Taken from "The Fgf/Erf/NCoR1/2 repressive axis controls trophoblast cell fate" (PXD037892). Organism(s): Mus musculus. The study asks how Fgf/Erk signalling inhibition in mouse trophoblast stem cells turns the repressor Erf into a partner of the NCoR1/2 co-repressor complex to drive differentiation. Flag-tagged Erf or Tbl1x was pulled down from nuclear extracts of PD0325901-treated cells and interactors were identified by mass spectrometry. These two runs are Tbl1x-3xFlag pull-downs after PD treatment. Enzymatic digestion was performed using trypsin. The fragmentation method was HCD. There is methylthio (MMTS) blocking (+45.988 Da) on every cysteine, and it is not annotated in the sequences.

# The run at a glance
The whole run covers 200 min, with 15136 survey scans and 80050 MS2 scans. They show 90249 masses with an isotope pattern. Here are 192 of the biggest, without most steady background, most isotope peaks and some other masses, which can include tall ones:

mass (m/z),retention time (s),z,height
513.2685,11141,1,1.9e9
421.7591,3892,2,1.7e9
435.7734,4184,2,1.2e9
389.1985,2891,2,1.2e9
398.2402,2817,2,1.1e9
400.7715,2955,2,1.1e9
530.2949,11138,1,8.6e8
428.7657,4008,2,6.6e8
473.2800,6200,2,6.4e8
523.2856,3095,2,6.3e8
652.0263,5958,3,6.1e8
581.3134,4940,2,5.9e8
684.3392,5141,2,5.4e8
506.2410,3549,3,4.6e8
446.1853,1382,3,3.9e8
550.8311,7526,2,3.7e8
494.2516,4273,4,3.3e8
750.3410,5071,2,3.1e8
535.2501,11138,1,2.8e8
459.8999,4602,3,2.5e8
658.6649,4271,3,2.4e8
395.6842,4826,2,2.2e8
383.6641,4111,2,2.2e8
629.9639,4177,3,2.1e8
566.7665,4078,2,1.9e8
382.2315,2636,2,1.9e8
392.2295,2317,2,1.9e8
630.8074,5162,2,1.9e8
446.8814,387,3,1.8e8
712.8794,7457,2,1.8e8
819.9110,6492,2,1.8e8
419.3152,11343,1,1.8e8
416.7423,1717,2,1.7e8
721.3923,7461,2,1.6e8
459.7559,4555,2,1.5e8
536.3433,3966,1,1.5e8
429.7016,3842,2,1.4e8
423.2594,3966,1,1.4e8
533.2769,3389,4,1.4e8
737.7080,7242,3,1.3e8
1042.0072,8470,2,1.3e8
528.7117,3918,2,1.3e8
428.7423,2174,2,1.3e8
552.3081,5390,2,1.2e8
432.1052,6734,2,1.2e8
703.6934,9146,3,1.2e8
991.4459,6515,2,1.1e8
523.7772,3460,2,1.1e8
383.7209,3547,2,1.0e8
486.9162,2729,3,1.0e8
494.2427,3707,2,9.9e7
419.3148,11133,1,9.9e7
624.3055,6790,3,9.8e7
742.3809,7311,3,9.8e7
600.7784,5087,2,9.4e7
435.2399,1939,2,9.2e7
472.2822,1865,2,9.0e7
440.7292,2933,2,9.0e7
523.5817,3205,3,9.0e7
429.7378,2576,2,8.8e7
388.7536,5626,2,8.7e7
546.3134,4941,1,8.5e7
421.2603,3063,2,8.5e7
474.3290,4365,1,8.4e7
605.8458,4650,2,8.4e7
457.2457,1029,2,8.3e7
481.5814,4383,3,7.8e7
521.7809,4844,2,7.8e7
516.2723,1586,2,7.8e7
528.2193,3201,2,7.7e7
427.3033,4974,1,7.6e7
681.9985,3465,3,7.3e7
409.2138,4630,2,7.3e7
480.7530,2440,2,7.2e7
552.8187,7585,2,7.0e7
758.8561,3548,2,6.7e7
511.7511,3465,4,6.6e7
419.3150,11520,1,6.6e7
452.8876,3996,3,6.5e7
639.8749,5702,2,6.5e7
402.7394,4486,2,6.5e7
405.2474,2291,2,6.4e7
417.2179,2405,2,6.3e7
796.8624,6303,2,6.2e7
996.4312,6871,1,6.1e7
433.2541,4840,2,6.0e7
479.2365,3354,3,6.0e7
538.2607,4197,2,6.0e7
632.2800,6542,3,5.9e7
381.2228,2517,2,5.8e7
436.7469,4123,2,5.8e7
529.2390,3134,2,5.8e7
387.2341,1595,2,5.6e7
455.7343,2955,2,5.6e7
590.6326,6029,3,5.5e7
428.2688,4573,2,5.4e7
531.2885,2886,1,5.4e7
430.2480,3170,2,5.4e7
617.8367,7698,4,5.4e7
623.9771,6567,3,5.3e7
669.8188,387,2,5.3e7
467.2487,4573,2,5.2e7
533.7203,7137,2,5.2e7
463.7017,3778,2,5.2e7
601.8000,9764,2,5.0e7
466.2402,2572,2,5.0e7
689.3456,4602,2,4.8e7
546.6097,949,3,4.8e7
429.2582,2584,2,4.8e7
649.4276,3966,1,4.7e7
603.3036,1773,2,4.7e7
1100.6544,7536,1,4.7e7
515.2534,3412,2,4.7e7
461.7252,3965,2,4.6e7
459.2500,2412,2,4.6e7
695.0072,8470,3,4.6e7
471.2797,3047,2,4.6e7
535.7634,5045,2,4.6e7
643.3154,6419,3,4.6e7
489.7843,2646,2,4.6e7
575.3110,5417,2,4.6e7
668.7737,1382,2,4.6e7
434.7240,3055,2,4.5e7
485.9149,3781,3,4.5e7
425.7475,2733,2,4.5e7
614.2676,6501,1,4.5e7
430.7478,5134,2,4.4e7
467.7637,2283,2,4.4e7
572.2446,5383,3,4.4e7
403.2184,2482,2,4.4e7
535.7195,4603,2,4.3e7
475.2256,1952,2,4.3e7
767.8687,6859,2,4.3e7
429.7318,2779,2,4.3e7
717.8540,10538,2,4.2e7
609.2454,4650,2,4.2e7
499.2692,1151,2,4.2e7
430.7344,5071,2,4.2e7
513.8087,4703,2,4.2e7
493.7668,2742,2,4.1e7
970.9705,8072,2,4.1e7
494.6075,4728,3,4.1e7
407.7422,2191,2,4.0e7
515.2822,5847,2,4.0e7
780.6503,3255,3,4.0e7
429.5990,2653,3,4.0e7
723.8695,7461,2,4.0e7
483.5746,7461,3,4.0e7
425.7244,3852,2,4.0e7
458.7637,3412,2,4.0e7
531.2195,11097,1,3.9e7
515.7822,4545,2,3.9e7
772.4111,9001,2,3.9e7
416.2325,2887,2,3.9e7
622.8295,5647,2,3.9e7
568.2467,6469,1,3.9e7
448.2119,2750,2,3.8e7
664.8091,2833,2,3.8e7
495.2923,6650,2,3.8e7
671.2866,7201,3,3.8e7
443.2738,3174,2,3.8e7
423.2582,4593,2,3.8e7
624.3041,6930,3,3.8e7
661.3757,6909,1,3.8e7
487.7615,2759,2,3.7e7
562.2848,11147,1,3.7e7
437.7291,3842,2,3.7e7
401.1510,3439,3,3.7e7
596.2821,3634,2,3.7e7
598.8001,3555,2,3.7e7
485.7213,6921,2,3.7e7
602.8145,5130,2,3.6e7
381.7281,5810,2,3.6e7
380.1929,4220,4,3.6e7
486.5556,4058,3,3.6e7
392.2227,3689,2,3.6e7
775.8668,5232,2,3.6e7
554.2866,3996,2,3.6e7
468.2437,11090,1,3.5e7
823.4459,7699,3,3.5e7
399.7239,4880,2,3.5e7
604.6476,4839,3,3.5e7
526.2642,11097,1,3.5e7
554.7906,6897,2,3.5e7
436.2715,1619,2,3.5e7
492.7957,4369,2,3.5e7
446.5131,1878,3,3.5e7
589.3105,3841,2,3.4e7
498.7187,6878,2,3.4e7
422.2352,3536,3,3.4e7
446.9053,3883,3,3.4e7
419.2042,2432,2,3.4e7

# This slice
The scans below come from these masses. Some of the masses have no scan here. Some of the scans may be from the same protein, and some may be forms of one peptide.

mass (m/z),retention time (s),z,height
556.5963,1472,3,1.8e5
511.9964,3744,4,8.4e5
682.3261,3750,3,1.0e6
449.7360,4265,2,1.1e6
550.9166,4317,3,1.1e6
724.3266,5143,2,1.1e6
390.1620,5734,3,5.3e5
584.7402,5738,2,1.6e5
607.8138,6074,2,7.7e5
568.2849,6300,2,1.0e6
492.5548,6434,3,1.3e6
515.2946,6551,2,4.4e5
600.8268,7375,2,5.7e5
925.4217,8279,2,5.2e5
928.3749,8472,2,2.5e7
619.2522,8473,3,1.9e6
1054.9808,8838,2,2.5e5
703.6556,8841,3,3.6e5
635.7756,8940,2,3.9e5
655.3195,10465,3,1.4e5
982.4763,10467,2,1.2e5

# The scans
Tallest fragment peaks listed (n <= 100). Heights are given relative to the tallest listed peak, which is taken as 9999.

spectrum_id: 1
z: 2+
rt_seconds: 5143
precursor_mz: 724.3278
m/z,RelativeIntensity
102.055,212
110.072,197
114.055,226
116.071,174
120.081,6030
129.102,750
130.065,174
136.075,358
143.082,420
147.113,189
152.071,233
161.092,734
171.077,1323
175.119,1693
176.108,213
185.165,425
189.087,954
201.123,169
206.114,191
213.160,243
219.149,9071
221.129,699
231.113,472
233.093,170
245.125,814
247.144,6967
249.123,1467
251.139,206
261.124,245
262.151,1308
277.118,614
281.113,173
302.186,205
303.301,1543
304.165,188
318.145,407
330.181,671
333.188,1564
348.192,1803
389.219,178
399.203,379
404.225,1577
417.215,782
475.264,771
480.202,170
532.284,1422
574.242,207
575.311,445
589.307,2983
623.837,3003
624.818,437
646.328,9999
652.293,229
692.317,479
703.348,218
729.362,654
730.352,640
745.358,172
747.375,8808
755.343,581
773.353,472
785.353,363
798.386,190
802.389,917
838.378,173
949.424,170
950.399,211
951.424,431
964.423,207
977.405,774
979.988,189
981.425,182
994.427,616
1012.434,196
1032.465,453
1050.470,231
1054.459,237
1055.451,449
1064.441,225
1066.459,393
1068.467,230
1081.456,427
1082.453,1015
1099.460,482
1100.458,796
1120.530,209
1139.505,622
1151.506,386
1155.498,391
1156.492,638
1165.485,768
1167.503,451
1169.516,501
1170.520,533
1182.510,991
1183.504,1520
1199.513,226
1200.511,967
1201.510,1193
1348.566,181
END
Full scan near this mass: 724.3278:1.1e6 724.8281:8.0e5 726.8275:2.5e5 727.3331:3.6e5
First choice: VFTS(+79.97)WTGGGAAASR, highly likely
Protein: Protease 1 (P15636, Achromobacter lyticus), a common contaminant
Annotated peaks: y8 at 646.328, a2 at 219.149, y9 at 747.375, b2 at 247.144, immonium F at 120.081, y7 at 589.307, b3 at 348.192, y1 at 175.119, y4 at 404.225, y3 at 333.188, int FT at 249.123, y6 at 532.284, y2 at 262.151, y12 at 1201.510, y2-NH3 at 245.125, y11 at 1100.458, b4-H3PO4 at 417.215, y5 at 475.264, int FT-CO at 221.129, b3-H2O at 330.181, y9-H2O at 729.362, y9-NH3 at 730.352, int FT-H2O at 231.113, int AA at 143.082, y13 at 1348.566

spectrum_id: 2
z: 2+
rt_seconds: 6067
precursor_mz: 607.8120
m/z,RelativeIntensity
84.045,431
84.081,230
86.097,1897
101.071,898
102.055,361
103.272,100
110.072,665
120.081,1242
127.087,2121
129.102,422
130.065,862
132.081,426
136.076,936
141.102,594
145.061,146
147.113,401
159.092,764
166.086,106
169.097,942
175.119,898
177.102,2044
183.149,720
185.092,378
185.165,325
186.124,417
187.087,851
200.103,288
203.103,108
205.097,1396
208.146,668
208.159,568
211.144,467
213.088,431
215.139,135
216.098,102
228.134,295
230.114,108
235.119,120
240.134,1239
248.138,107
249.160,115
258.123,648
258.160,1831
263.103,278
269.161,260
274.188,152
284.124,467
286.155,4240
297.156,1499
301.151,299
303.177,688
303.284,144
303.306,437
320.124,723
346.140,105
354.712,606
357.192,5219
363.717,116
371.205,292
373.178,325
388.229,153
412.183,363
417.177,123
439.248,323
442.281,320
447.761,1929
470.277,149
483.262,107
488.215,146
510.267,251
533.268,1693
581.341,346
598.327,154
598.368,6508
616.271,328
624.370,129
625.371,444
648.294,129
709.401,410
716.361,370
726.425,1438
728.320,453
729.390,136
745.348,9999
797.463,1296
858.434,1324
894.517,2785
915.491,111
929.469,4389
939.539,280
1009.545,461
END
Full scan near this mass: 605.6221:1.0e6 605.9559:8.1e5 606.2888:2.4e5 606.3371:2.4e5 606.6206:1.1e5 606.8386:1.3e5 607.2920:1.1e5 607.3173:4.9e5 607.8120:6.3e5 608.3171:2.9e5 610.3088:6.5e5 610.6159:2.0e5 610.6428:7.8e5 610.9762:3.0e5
First choice: VWAIPDTEQR, almost certain
Protein: Exocyst complex component 7 (Exoc7, O35250)
Annotated peaks: y6 at 745.348, b3 at 357.192, y8 at 929.469, b2 at 286.155, immonium L/I at 86.097, a2 at 258.160, y4 at 533.268, y7 at 858.434, y1 at 175.119, immonium Q at 101.071, immonium W at 159.092, int IP-CO at 183.149, y2 at 303.177, int WA at 258.123, int IP at 211.144, y6-NH3 at 728.320, immonium E-H2O at 84.045, int PD at 213.088, int PD-CO at 185.092, immonium E at 102.055, y6++ at 373.178, a4 at 442.281, int WAI at 371.205, b4 at 470.277, y5 at 648.294

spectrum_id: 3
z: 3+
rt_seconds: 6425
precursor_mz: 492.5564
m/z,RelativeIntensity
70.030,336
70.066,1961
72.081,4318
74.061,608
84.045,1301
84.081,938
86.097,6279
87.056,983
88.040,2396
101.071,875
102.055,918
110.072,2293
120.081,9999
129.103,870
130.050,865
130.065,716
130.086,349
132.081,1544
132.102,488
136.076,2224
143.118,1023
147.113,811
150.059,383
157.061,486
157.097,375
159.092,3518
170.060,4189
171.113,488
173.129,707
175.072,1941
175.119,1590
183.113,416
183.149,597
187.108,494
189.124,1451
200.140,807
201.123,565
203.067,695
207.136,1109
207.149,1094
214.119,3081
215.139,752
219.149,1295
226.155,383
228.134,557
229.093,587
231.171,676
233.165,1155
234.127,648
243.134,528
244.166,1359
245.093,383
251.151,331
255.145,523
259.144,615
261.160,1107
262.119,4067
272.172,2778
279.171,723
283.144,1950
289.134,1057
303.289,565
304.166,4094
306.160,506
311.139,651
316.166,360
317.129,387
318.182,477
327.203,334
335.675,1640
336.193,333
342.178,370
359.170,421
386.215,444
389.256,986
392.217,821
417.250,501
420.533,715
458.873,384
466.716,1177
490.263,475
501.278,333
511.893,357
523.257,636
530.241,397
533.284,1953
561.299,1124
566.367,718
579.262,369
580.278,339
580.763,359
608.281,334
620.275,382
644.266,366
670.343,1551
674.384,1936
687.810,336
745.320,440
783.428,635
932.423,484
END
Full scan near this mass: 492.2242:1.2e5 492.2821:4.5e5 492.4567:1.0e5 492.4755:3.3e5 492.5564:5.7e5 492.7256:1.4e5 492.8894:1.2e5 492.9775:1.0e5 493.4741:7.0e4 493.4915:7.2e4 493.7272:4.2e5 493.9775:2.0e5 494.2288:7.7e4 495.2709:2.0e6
First choice: DSNNLCLHFNPR, almost certain
Protein: Galectin-1 (Lgals1, P16045)
Annotated peaks: immonium F at 120.081, immonium L/I at 86.097, y2 at 272.172, a1 at 88.040, immonium H at 110.072, immonium P at 70.066, y4 at 533.284, a2 at 175.072, y5++ at 335.675, y1 at 175.119, y5 at 670.343, y7++ at 466.716, immonium N at 87.056, y6++ at 392.217, b2 at 203.067, y8++ at 523.257, y6 at 783.428, y2-NH3 at 255.145, y7 at 932.423, y3 at 386.215, int FNP at 359.170, int NNL at 342.178, y9++ at 580.278

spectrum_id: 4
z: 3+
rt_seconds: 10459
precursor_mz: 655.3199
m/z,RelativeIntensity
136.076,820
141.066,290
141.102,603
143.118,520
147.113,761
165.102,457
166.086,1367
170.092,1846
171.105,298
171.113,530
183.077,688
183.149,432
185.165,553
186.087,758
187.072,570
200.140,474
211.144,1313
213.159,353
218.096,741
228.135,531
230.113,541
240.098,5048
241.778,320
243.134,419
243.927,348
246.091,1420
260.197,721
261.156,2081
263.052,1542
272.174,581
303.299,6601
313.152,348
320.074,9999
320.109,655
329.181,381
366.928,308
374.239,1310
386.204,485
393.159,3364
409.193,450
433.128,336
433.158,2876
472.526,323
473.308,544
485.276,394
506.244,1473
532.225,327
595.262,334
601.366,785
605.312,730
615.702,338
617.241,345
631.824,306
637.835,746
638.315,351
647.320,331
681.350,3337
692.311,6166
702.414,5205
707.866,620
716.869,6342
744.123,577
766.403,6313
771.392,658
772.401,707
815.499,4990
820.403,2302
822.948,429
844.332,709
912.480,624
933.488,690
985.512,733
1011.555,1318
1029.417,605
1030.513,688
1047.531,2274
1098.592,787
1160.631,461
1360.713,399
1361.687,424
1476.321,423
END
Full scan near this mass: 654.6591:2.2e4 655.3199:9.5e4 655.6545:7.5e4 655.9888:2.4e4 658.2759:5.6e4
First choice: (+42.01)-ACGLVASNLNLKPGECLK, almost certain
Protein: Galectin-1 (Lgals1, P16045)
Annotated peaks: b3 at 320.074, y13++ at 716.869, y14++ at 766.403, y6 at 692.311, y12++ at 681.350, b4 at 433.158, y7 at 820.403, y9 at 1047.531, b2 at 263.052, y1 at 147.113, y11++ at 637.835, y2 at 260.197, y8 at 933.488, y9-NH3 at 1030.513, int CGL at 320.109, y13-H2O++ at 707.866, int GE at 187.072, int LV-CO at 185.165, int NL at 228.135, int GL at 171.113, int GL-CO at 143.118, int ASNL at 386.204, int NL-CO at 200.140, y3 at 409.193, y15++ at 822.948, y12 at 1361.687, int LV at 213.159, y5 at 595.262, b5 at 532.225

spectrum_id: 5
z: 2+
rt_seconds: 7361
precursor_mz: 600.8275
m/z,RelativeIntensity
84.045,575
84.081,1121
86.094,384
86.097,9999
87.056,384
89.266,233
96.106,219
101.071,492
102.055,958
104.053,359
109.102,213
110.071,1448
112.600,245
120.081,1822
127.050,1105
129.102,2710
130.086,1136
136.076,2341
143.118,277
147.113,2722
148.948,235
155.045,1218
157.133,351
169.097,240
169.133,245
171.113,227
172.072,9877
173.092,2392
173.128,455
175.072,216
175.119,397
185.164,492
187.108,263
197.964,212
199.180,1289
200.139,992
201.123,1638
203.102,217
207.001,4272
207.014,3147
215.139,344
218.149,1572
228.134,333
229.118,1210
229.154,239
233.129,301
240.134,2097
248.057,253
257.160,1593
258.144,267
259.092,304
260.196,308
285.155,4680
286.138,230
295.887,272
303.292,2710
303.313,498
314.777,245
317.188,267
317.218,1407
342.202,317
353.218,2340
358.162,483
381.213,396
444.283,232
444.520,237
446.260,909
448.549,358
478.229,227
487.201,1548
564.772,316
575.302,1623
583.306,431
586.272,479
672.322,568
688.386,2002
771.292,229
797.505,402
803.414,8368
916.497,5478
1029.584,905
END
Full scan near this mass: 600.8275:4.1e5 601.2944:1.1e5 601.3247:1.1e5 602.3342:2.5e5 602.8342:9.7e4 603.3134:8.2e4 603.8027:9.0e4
First choice: GNLLDLEEVAK, almost certain
Protein: Low density lipoprotein receptor adapter protein 1 (Ldlrap1, Q8C142)
Annotated peaks: immonium L/I at 86.097, b2 at 172.072, y7 at 803.414, y8 at 916.497, b3 at 285.155, y1 at 147.113, y1-H2O at 129.102, y6 at 688.386, y2-NH3 at 201.123, y5 at 575.302, a3 at 257.160, y2 at 218.149, int DLEE at 487.201, y3 at 317.218, b2-NH3 at 155.045, int LD at 229.118, y1-NH3 at 130.086, immonium K-NH3 at 84.081, y2-H2O at 200.139, immonium E at 102.055, y4 at 446.260, y9 at 1029.584, immonium E-H2O at 84.045, int DLE at 358.162, b4-NH3 at 381.213, immonium N at 87.056, int NL at 228.134, int LLD at 342.202, int EE at 259.092, int VA-CO at 143.118, int VA at 171.113

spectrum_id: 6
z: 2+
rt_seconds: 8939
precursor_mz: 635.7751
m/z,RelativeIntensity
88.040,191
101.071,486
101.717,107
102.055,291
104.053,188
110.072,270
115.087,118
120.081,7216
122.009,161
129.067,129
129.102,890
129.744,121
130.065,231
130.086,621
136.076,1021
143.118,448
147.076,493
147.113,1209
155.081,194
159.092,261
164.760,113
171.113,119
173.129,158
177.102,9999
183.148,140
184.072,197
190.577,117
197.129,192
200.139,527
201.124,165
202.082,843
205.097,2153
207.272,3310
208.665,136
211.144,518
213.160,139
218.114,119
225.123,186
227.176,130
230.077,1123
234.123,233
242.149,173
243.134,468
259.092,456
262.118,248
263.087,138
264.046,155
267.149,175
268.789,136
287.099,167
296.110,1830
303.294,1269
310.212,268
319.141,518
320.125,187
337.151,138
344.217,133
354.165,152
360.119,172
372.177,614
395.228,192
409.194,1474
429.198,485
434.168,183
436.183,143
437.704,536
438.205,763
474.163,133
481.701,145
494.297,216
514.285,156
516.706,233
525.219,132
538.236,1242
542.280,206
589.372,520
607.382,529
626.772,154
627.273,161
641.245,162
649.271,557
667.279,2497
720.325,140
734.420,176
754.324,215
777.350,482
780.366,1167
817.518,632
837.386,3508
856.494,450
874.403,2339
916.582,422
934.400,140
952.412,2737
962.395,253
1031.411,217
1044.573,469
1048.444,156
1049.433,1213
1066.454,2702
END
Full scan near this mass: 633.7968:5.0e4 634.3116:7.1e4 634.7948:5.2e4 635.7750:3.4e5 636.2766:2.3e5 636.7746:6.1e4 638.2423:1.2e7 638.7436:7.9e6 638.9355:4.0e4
First choice: GFNDGLEELCK, almost certain
Protein: Exocyst complex component 7 (Exoc7, O35250)
Annotated peaks: a2 at 177.102, immonium F at 120.081, y7 at 837.386, y8 at 952.412, y9 at 1066.454, y5 at 667.279, b2 at 205.097, y2 at 296.110, y3 at 409.194, y4 at 538.236, y9-NH3 at 1049.433, y1 at 147.113, y6 at 780.366, int ND at 230.077, y1-H2O at 129.102, int ND-CO at 202.082, y1-NH3 at 130.086, int LEE at 372.177, y5-H2O at 649.271, b3 at 319.141, int GLEE at 429.198, int LE at 243.134, int EE at 259.092, int GL-CO at 143.118, immonium E at 102.055, int FN at 262.118, int FN-CO at 234.123, immonium D at 88.040, int LE-H2O at 225.123, b4 at 434.168, int NDG at 287.099, p-H2O++ M+1 at 627.273, y9-H2O at 1048.444, p-H2O++ at 626.772, int LEE-H2O at 354.165, y8-H2O at 934.400, int LC at 263.087, b5-NH3 at 474.163, y9-NH3++ at 525.219, int GL at 171.113

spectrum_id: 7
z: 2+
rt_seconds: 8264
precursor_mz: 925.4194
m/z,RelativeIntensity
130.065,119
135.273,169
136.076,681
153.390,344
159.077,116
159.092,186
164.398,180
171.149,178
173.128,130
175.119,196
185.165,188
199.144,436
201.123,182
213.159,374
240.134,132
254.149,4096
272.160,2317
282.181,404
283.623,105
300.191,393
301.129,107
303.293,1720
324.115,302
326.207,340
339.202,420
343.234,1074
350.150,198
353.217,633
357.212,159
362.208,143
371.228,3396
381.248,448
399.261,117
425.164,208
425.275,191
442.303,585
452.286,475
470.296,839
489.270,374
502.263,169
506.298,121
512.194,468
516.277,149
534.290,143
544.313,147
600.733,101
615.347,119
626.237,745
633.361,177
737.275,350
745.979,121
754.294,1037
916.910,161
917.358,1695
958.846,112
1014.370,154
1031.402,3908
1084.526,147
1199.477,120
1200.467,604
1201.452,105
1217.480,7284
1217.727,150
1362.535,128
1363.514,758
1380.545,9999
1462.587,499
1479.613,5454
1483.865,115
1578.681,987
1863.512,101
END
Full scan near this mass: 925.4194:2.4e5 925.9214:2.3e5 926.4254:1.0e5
First choice: ASIVVYWNYQNSTCR, almost certain
Protein: Protease 1 (P15636, Achromobacter lyticus), a common contaminant
Annotated peaks: y10 at 1380.545, y9 at 1217.480, y11 at 1479.613, b3-H2O at 254.149, y8 at 1031.402, b4 at 371.228, b3 at 272.160, y7 at 917.358, a4 at 343.234, y6 at 754.294, y12 at 1578.681, b5 at 470.296, y10-NH3 at 1363.514, y5 at 626.237, immonium Y at 136.076, b4-H2O at 353.217, a5 at 442.303, y11-NH3 at 1462.587, b5-H2O at 452.286, y4 at 512.194, int VV at 199.144, int SIV-H2O at 282.181, int SIV at 300.191, int IV at 213.159, y6-NH3 at 737.275, y2 at 324.115, y3 at 425.164, int YW at 350.150, y1 at 175.119, int IV-CO at 185.165, immonium W at 159.092, int SI at 201.123, int VV-CO at 171.149, b6 at 633.361, p-NH3++ at 916.910, y8-NH3 at 1014.370, int VVY at 362.208, int SI-CO at 173.128, y10-H2O at 1362.535, y9-H2O at 1199.477, b6-H2O at 615.347, int SIVV at 399.261, b2 at 159.077, int WN at 301.129, y9-NH3++ at 600.733

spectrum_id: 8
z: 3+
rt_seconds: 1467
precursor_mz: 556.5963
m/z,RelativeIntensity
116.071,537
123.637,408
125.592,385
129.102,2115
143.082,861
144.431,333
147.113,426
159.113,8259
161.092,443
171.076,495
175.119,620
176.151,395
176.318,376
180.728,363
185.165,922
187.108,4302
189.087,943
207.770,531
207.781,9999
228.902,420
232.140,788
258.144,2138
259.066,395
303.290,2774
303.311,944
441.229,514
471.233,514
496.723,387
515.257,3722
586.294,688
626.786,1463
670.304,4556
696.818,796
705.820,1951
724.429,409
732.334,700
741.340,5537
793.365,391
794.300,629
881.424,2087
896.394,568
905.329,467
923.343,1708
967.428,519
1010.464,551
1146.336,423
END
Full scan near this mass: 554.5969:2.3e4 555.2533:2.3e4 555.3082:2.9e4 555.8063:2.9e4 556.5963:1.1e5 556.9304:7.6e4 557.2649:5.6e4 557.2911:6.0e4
First choice: SVAASGGQEGHTAPGEGR, almost certain
Protein: Chromobox protein homolog 2 (Cbx2, P30658)
Annotated peaks: a2 at 159.113, y16++ at 741.340, y14++ at 670.304, b2 at 187.108, y5 at 515.257, b3 at 258.144, y9 at 881.424, y15++ at 705.820, y13++ at 626.786, int AA at 143.082, y15-H2O++ at 696.818, y2 at 232.140, y16-H2O++ at 732.334, y6 at 586.294, y1 at 175.119, y10 at 1010.464

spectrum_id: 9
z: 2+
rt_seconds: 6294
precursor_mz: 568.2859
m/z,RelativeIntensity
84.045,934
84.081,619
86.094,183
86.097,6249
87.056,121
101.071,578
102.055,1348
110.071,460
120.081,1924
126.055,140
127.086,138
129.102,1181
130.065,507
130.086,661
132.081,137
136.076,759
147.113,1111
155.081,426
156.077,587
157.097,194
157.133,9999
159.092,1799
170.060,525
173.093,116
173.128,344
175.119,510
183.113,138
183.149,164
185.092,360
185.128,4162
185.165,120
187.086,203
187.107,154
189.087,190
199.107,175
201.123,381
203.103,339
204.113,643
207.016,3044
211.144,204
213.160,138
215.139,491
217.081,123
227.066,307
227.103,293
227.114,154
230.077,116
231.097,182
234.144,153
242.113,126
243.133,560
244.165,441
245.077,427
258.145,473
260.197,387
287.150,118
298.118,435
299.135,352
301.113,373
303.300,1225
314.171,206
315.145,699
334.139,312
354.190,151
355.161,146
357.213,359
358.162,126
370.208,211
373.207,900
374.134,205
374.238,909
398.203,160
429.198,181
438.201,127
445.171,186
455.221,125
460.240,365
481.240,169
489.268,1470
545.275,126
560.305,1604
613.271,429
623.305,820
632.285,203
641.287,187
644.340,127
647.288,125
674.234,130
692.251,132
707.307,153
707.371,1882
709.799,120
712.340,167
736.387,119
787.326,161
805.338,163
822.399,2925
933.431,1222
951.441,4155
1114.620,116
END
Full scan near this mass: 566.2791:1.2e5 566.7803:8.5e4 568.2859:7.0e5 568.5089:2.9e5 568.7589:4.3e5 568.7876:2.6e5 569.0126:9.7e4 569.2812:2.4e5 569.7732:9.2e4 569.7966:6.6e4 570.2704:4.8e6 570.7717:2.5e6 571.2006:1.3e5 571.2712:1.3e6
First choice: ALEDFADNIK, almost certain
Protein: Exocyst complex component 7 (Exoc7, O35250)
Annotated peaks: a2 at 157.133, immonium L/I at 86.097, b2 at 185.128, y8 at 951.441, y7 at 822.399, immonium F at 120.081, y6 at 707.371, y5 at 560.305, y4 at 489.268, immonium E at 102.055, y8-H2O at 933.431, y1-H2O at 129.102, y1 at 147.113, immonium E-H2O at 84.045, y3 at 374.238, y1-NH3 at 130.086, immonium K-NH3 at 84.081, int LE at 243.133, int LE-CO at 215.139, int ED at 245.077, y2 at 260.197, int ADN at 301.113, y3-NH3 at 357.213, int DFA at 334.139, int ED-H2O at 227.066, b3 at 314.171, b4 at 429.198, y6++ at 354.190, int LED at 358.162, int ED-CO at 217.081, immonium N at 87.056, int DN at 230.077

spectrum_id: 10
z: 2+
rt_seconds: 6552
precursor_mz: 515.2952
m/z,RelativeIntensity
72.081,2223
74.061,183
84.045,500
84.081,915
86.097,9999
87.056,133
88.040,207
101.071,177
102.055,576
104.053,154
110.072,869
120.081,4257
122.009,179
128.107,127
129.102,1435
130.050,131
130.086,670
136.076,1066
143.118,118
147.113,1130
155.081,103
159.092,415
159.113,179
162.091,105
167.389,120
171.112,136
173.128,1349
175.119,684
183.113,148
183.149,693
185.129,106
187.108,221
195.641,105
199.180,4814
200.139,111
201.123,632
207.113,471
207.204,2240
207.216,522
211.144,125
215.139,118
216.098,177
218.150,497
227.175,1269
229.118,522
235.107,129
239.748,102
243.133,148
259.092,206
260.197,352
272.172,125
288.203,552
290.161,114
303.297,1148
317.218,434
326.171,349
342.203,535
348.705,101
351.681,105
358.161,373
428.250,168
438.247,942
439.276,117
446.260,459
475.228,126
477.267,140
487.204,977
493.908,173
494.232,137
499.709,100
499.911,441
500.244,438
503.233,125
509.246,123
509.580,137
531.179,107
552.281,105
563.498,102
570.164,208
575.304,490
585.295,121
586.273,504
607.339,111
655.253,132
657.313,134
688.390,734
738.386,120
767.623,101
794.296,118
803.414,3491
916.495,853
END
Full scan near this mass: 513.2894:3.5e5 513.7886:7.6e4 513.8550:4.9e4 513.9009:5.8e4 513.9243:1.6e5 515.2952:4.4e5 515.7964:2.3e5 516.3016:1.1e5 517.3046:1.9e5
Compared with scan 5, the neutral mass is about 171.06 Da lighter. Shared peaks include scan 5's y1, y2, y3, y4, y5, y6, y7 and y8.
First choice: LLDLEEVAK, almost certain
Protein: Low density lipoprotein receptor adapter protein 1 (Ldlrap1, Q8C142)
Annotated peaks: immonium L/I at 86.097, a2 at 199.180, y7 at 803.414, immonium V at 72.081, y1-H2O at 129.102, b2 at 227.175, y1 at 147.113, int DLEE at 487.204, immonium K-NH3 at 84.081, y8 at 916.495, y6 at 688.390, y1-NH3 at 130.086, y2-NH3 at 201.123, immonium E at 102.055, b3 at 342.203, int LD at 229.118, immonium E-H2O at 84.045, y2 at 218.150, y5 at 575.304, y4 at 446.260, y3 at 317.218, int DLE at 358.161, immonium D at 88.040, int EE at 259.092, y4-H2O at 428.250, int LE at 243.133, int VA at 171.112, int LE-CO at 215.139, int VA-CO at 143.118, y2-H2O at 200.139

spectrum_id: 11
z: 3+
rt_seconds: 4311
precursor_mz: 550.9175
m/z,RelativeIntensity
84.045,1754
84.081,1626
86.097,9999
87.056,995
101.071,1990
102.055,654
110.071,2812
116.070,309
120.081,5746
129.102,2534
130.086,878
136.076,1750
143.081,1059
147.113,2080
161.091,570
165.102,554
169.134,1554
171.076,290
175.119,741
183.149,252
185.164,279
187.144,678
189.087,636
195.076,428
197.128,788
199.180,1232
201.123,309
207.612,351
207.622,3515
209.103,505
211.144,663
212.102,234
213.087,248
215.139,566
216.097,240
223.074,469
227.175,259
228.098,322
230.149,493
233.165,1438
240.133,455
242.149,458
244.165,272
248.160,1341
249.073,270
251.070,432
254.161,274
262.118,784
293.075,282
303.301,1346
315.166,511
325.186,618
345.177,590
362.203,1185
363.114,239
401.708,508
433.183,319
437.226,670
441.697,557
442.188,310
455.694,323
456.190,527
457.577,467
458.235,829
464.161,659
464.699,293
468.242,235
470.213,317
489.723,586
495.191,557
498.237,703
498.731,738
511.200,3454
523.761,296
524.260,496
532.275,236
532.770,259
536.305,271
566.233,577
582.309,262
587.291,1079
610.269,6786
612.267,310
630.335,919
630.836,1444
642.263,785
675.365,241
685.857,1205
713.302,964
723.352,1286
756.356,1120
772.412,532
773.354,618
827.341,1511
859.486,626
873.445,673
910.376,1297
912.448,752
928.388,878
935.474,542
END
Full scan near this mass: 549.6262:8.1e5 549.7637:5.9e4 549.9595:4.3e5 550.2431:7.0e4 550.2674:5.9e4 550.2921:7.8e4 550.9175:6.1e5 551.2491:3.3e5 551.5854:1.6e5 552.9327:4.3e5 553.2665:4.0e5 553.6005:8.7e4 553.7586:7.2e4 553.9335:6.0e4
First choice: FNAHGDANTIVCNTK, almost certain
Protein: Galectin-1 (Lgals1, P16045)
Annotated peaks: immonium L/I at 86.097, y5 at 610.269, immonium F at 120.081, y4 at 511.200, immonium H at 110.071, y1-H2O at 129.102, y1 at 147.113, immonium K-NH3 at 84.081, b8 at 827.341, y2 at 248.160, b9-H2O at 910.376, y6 at 723.352, y3 at 362.203, immonium N at 87.056, b7 at 713.302, y1-NH3 at 130.086, b9 at 928.388, int TI-H2O at 197.128, b6 at 642.263, b2 at 262.118, int TI-CO at 187.144, int VCNT at 464.161, y3-NH3 at 345.177, int TI at 215.139, b9-NH3++ at 456.190, int AH at 209.103, y2-H2O at 230.149, b9-H2O++ at 455.694, b4 at 470.213, y2-NH3++ at 116.070, b9++ at 464.699, int VC at 249.073, int NT at 216.097, int VCN at 363.114

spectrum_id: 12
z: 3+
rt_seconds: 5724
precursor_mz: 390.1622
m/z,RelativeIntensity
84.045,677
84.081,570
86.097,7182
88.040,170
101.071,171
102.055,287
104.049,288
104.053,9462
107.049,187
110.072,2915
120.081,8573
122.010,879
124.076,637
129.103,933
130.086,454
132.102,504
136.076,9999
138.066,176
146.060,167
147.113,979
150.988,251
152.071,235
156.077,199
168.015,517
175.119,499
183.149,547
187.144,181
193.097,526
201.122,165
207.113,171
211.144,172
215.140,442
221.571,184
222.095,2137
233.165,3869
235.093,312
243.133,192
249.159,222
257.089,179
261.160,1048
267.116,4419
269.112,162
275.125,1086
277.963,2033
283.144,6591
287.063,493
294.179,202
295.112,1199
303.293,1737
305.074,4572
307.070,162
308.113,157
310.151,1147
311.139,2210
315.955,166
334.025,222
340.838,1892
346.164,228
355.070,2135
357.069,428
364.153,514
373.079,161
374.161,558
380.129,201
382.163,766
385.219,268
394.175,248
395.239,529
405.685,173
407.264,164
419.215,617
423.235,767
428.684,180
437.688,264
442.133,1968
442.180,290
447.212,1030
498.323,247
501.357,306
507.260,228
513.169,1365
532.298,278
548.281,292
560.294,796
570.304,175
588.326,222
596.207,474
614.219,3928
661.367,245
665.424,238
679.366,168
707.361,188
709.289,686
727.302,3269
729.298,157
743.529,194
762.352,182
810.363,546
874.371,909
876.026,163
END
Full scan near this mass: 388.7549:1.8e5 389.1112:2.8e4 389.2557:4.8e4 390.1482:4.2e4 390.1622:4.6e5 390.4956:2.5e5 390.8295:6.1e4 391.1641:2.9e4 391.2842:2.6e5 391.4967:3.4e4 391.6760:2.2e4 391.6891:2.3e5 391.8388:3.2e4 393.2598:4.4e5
First choice: MYFLTAHHC, almost certain
Protein: Protease 1 (P15636, Achromobacter lyticus), a common contaminant
Annotated peaks: immonium Y at 136.076, immonium M at 104.053, immonium F at 120.081, immonium L/I at 86.097, int YF-CO at 283.144, y2 at 305.074, a2 at 267.116, y5 at 614.219, int FL-CO at 233.165, y6 at 727.302, immonium H at 110.072, int YF at 311.139, y3 at 442.133, y4 at 513.169, b2 at 295.112, int TAH at 310.151, int HH at 275.125, int FL at 261.160, int TAHH at 447.212, y7 at 874.371, int LTAH at 423.235, y6-H2O at 709.289, y1 at 168.015, y6++ at 364.153, y2-H2O at 287.063, y5-H2O at 596.207, int LT at 215.140, b3 at 442.180, y7++ at 437.688, int AHH at 346.164, y3++ at 221.571, int LT-CO at 187.144, y7-H2O++ at 428.684, y4++ at 257.089

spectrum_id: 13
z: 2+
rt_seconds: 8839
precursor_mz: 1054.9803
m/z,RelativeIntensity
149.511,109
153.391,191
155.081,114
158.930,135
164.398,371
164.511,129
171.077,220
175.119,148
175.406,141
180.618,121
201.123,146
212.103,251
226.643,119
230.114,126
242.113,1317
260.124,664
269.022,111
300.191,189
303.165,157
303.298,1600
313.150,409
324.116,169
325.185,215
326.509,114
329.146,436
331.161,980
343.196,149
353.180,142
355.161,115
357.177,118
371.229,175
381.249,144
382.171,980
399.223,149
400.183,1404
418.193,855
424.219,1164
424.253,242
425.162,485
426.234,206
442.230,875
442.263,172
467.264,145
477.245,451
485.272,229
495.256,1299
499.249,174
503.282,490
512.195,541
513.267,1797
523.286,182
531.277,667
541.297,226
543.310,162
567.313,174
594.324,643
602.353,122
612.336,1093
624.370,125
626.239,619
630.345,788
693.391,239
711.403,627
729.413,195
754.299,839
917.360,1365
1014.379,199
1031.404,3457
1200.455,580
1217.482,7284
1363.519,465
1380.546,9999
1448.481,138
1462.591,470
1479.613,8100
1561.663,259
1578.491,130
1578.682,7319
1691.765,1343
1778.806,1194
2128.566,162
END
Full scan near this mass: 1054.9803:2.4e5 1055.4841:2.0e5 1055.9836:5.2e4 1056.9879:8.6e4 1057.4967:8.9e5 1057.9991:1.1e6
Against scan 7, this peptide measures about 259.12 Da heavier. Shared peaks include scan 7's y5, y6, y7, y8, y9, y10, y11 and y12. Shifted by that mass: scan 7's b2 to 418.193 (b5 here), b3 to 531.277 (b6 here), b4 to 630.345 (b7 here), b5 to 729.413 (b8 here).
First choice: STAASIVVYWNYQNSTCR, almost certain
Protein: Protease 1 (P15636, Achromobacter lyticus), a common contaminant
Annotated peaks: y10 at 1380.546, y11 at 1479.613, y12 at 1578.682, y9 at 1217.482, y8 at 1031.404, b6-H2O at 513.267, b5-H2O at 400.183, y7 at 917.360, y13 at 1691.765, b3-H2O at 242.113, y14 at 1778.806, b7-H2O at 612.336, b4 at 331.161, b5 at 418.193, y6 at 754.299, b7 at 630.345, b6 at 531.277, b3 at 260.124, b8-H2O at 711.403, y5 at 626.239, y9-NH3 at 1200.455, y4 at 512.195, a6 at 503.282, y3 at 425.162, y11-NH3 at 1462.591, y10-NH3 at 1363.519, b4-H2O at 313.150, y12-NH3 at 1561.663, int AAS-H2O at 212.103, b2-H2O at 171.077, y8-NH3 at 1014.379, b8 at 729.413, int SIV at 300.191, int ASIV at 371.229, y2 at 324.116, a4 at 303.165, int AASI at 343.196, y1 at 175.119, int SI at 201.123, int AAS at 230.114, a7 at 602.353

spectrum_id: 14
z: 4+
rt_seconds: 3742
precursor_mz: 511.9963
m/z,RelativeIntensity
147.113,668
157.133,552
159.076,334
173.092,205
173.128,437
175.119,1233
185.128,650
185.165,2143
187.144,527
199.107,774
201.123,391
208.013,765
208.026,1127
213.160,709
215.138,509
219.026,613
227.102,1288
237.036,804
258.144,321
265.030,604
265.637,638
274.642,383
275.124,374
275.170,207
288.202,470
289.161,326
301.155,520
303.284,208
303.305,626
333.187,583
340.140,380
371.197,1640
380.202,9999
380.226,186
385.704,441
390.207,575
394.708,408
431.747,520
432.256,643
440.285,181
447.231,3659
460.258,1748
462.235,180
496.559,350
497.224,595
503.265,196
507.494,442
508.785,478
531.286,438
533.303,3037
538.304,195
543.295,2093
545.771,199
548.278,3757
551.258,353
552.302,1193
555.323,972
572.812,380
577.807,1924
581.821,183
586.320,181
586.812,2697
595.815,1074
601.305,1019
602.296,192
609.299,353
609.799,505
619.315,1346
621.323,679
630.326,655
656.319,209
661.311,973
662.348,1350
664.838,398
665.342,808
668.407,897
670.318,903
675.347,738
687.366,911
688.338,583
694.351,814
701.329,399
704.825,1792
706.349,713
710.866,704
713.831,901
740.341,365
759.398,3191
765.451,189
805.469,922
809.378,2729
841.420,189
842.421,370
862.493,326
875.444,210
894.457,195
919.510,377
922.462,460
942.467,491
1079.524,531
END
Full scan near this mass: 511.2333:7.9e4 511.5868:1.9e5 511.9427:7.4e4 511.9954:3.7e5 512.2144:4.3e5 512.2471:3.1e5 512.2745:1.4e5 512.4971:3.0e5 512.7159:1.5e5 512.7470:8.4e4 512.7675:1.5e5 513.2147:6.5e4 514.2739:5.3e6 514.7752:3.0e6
First choice: RVLGQ(+0.98)LHGGPSSCSATGTNR, highly likely
Protein: Protease 1 (P15636, Achromobacter lyticus), a common contaminant
Annotated peaks: y5 at 548.278, y4 at 447.231, b12-H2O++ at 586.812, b11-H2O++ at 543.295, b14-H2O++ at 704.825, b9++ at 460.258, y6 at 619.315, y1 at 175.119, b11++ at 552.302, b12++ at 595.815, y6-H2O at 601.305, b13-H2O++ at 661.311, b5 at 555.323, b7 at 805.469, b13++ at 670.318, b14++ at 713.831, b6 at 668.407, y7 at 706.349, y5-H2O++ at 265.637, y7-H2O at 688.338, y3 at 390.207, b8++ at 431.747, y6-H2O++ at 301.155, b10++ at 508.785, p-H2O++++ at 507.494, y5++ at 274.642, b9 at 919.510, b15-H2O++ at 740.341, b8 at 862.493, y2 at 289.161

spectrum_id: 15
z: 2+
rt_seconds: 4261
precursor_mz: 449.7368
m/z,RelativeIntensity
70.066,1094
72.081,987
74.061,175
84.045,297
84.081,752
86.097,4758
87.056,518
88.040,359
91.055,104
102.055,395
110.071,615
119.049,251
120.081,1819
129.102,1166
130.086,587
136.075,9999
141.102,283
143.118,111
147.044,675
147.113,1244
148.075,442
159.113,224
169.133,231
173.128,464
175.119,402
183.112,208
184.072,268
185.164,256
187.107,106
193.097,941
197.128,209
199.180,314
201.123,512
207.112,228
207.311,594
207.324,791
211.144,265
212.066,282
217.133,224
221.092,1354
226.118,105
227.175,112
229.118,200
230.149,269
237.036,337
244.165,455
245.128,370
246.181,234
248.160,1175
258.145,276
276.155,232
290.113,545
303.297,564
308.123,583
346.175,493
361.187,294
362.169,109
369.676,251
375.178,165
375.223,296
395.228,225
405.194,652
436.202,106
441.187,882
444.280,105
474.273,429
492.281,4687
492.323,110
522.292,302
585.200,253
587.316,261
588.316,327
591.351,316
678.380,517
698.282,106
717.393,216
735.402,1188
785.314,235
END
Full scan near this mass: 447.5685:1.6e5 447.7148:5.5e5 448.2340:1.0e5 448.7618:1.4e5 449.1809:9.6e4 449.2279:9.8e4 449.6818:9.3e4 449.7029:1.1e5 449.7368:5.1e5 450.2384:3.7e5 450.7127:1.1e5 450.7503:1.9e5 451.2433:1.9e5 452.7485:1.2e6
First choice: YGSVPFTK, almost certain
Protein: Exocyst complex component 7 (Exoc7, O35250)
Annotated peaks: immonium Y at 136.075, y4 at 492.281, immonium F at 120.081, b2 at 221.092, y1 at 147.113, y7 at 735.402, y2 at 248.160, y1-H2O at 129.102, immonium P at 70.066, immonium V at 72.081, a2 at 193.097, immonium K-NH3 at 84.081, y1-NH3 at 130.086, b3 at 308.123, b3-H2O at 290.113, y6 at 678.380, int PFT at 346.175, y4-H2O at 474.273, int PF at 245.128, y5 at 591.351, y2-H2O at 230.149, int VP-CO at 169.133, y3 at 395.228, int PF-CO at 217.133, int SV-CO at 159.113, y7-H2O at 717.393, int VP at 197.128, immonium T at 74.061, int SV at 187.107
Likely interfering peptide: ISICSSDK (2+), giving b2 at 201.123, y4 at 436.202, y5 at 585.200, y6 at 698.282, y7 at 785.314

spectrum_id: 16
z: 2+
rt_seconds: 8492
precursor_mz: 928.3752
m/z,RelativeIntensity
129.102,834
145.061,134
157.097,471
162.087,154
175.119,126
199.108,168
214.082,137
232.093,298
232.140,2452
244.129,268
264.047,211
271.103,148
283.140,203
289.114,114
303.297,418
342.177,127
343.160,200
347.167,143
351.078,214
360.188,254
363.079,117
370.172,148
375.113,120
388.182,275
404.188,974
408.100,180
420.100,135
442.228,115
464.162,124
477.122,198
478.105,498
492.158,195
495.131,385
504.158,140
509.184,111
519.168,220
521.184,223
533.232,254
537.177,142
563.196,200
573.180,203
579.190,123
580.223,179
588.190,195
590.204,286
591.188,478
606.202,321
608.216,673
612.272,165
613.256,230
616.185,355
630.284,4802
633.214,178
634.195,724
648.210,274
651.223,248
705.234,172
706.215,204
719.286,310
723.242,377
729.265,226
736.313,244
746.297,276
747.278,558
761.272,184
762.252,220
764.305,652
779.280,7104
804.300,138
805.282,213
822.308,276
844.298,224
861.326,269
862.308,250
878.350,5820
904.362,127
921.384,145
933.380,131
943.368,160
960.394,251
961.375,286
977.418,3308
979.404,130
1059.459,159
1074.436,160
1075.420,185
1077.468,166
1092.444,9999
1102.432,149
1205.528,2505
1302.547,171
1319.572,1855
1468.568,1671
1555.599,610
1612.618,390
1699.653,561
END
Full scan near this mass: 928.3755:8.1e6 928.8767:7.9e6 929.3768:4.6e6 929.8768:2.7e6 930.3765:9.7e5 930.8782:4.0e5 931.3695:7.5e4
First choice: GVSGSCNIDVVCPEGDGR, almost certain
Protein: Protease 1 (P15636, Achromobacter lyticus), a common contaminant
Annotated peaks: y10 at 1092.444, y7 at 779.280, y8 at 878.350, y6 at 630.284, y9 at 977.418, y11 at 1205.528, y2 at 232.140, y12 at 1319.572, y13 at 1468.568, y4 at 404.188, a2 at 129.102, b7-NH3 at 634.195, b8 at 764.305, y14 at 1555.599, y16 at 1699.653, b8-NH3 at 747.278, b2 at 157.097, y15 at 1612.618, int SGS at 232.093, b10-NH3 at 961.375, b8-H2O at 746.297, b5 at 388.182, b9-H2O at 861.326, b3 at 244.129, a5 at 360.188, y5 at 533.232, b10-H2O at 960.394, b9-NH3 at 862.308, b7 at 651.223, a8 at 736.313, y6-NH3 at 613.256, b6-H2O at 519.168, y7-NH3 at 762.252, int SCN at 351.078, int CN at 264.047, b4-H2O at 283.140, int NID at 343.160, int CNID at 492.158, y10-NH3 at 1075.420, y7-H2O at 761.272, int GSCN at 408.100, b7-H2O at 633.214, y12-NH3 at 1302.547, b11 at 1077.468, y6-H2O at 612.272, y10-H2O at 1074.436, b11-H2O at 1059.459, b5-H2O at 370.172, y3 at 347.167, b6 at 537.177, int SGS-H2O at 214.082, int SG at 145.061, y1 at 175.119, int SCNI at 464.162, int NIDV at 442.228, a6 at 509.184

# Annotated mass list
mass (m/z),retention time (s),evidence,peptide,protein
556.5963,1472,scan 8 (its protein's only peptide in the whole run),SVAASGGQEGHTAPGEGR,Cbx2 (rests on one peptide)
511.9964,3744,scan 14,RVLGQ(+0.98)LHGGPSSCSATGTNR,"Protease 1 (P15636) of Achromobacter lyticus, a contaminant"
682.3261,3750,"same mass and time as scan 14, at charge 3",RVLGQ(+0.98)LHGGPSSCSATGTNR,"Protease 1 (P15636) of Achromobacter lyticus, a contaminant"
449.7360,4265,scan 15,YGSVPFTK,Exoc7
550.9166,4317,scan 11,FNAHGDANTIVCNTK,Lgals1
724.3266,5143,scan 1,VFTS(+79.97)WTGGGAAASR,"Protease 1 (P15636) of Achromobacter lyticus, a contaminant"
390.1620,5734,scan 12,MYFLTAHHC,"Protease 1 (P15636) of Achromobacter lyticus, a contaminant"
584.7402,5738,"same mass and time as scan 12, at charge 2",MYFLTAHHC,"Protease 1 (P15636) of Achromobacter lyticus, a contaminant"
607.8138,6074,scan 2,VWAIPDTEQR,Exoc7
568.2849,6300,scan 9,ALEDFADNIK,Exoc7
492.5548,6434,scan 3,DSNNLCLHFNPR,Lgals1
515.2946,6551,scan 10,LLDLEEVAK,Ldlrap1
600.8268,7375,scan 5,GNLLDLEEVAK,Ldlrap1
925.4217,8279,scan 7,ASIVVYWNYQNSTCR,"Protease 1 (P15636) of Achromobacter lyticus, a contaminant"
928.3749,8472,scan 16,GVSGSCNIDVVCPEGDGR,"Protease 1 (P15636) of Achromobacter lyticus, a contaminant"
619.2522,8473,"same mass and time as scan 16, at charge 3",GVSGSCNIDVVCPEGDGR,"Protease 1 (P15636) of Achromobacter lyticus, a contaminant"
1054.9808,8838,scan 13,STAASIVVYWNYQNSTCR,"Protease 1 (P15636) of Achromobacter lyticus, a contaminant"
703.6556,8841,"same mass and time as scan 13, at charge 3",STAASIVVYWNYQNSTCR,"Protease 1 (P15636) of Achromobacter lyticus, a contaminant"
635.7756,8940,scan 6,GFNDGLEELCK,Exoc7
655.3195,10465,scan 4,(+42.01)-ACGLVASNLNLKPGECLK,Lgals1
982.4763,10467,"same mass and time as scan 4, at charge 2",(+42.01)-ACGLVASNLNLKPGECLK,Lgals1

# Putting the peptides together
- Scans 1, 7, 12, 13, 14 and 16: 6 peptides of Protease 1 (P15636, Achromobacter lyticus), a common contaminant. These scans cover residues 206-223, 255-263, 269-286, 409-428 and 435-448 of its 653 residues.
- Scans 2, 6, 9 and 15: 4 peptides of Exocyst complex component 7 (Exoc7, O35250). These scans cover residues 424-433, 620-630, 634-643 and 665-672 of its 697 residues.
- Scans 3, 4 and 11: 3 peptides of Galectin-1 (Lgals1, P16045). These scans cover residues 2-19 and 38-64 of its 135 residues.
- Scans 5 and 10: 2 peptides of Low density lipoprotein receptor adapter protein 1 (Ldlrap1, Q8C142). These scans cover residues 209-219 of its 308 residues.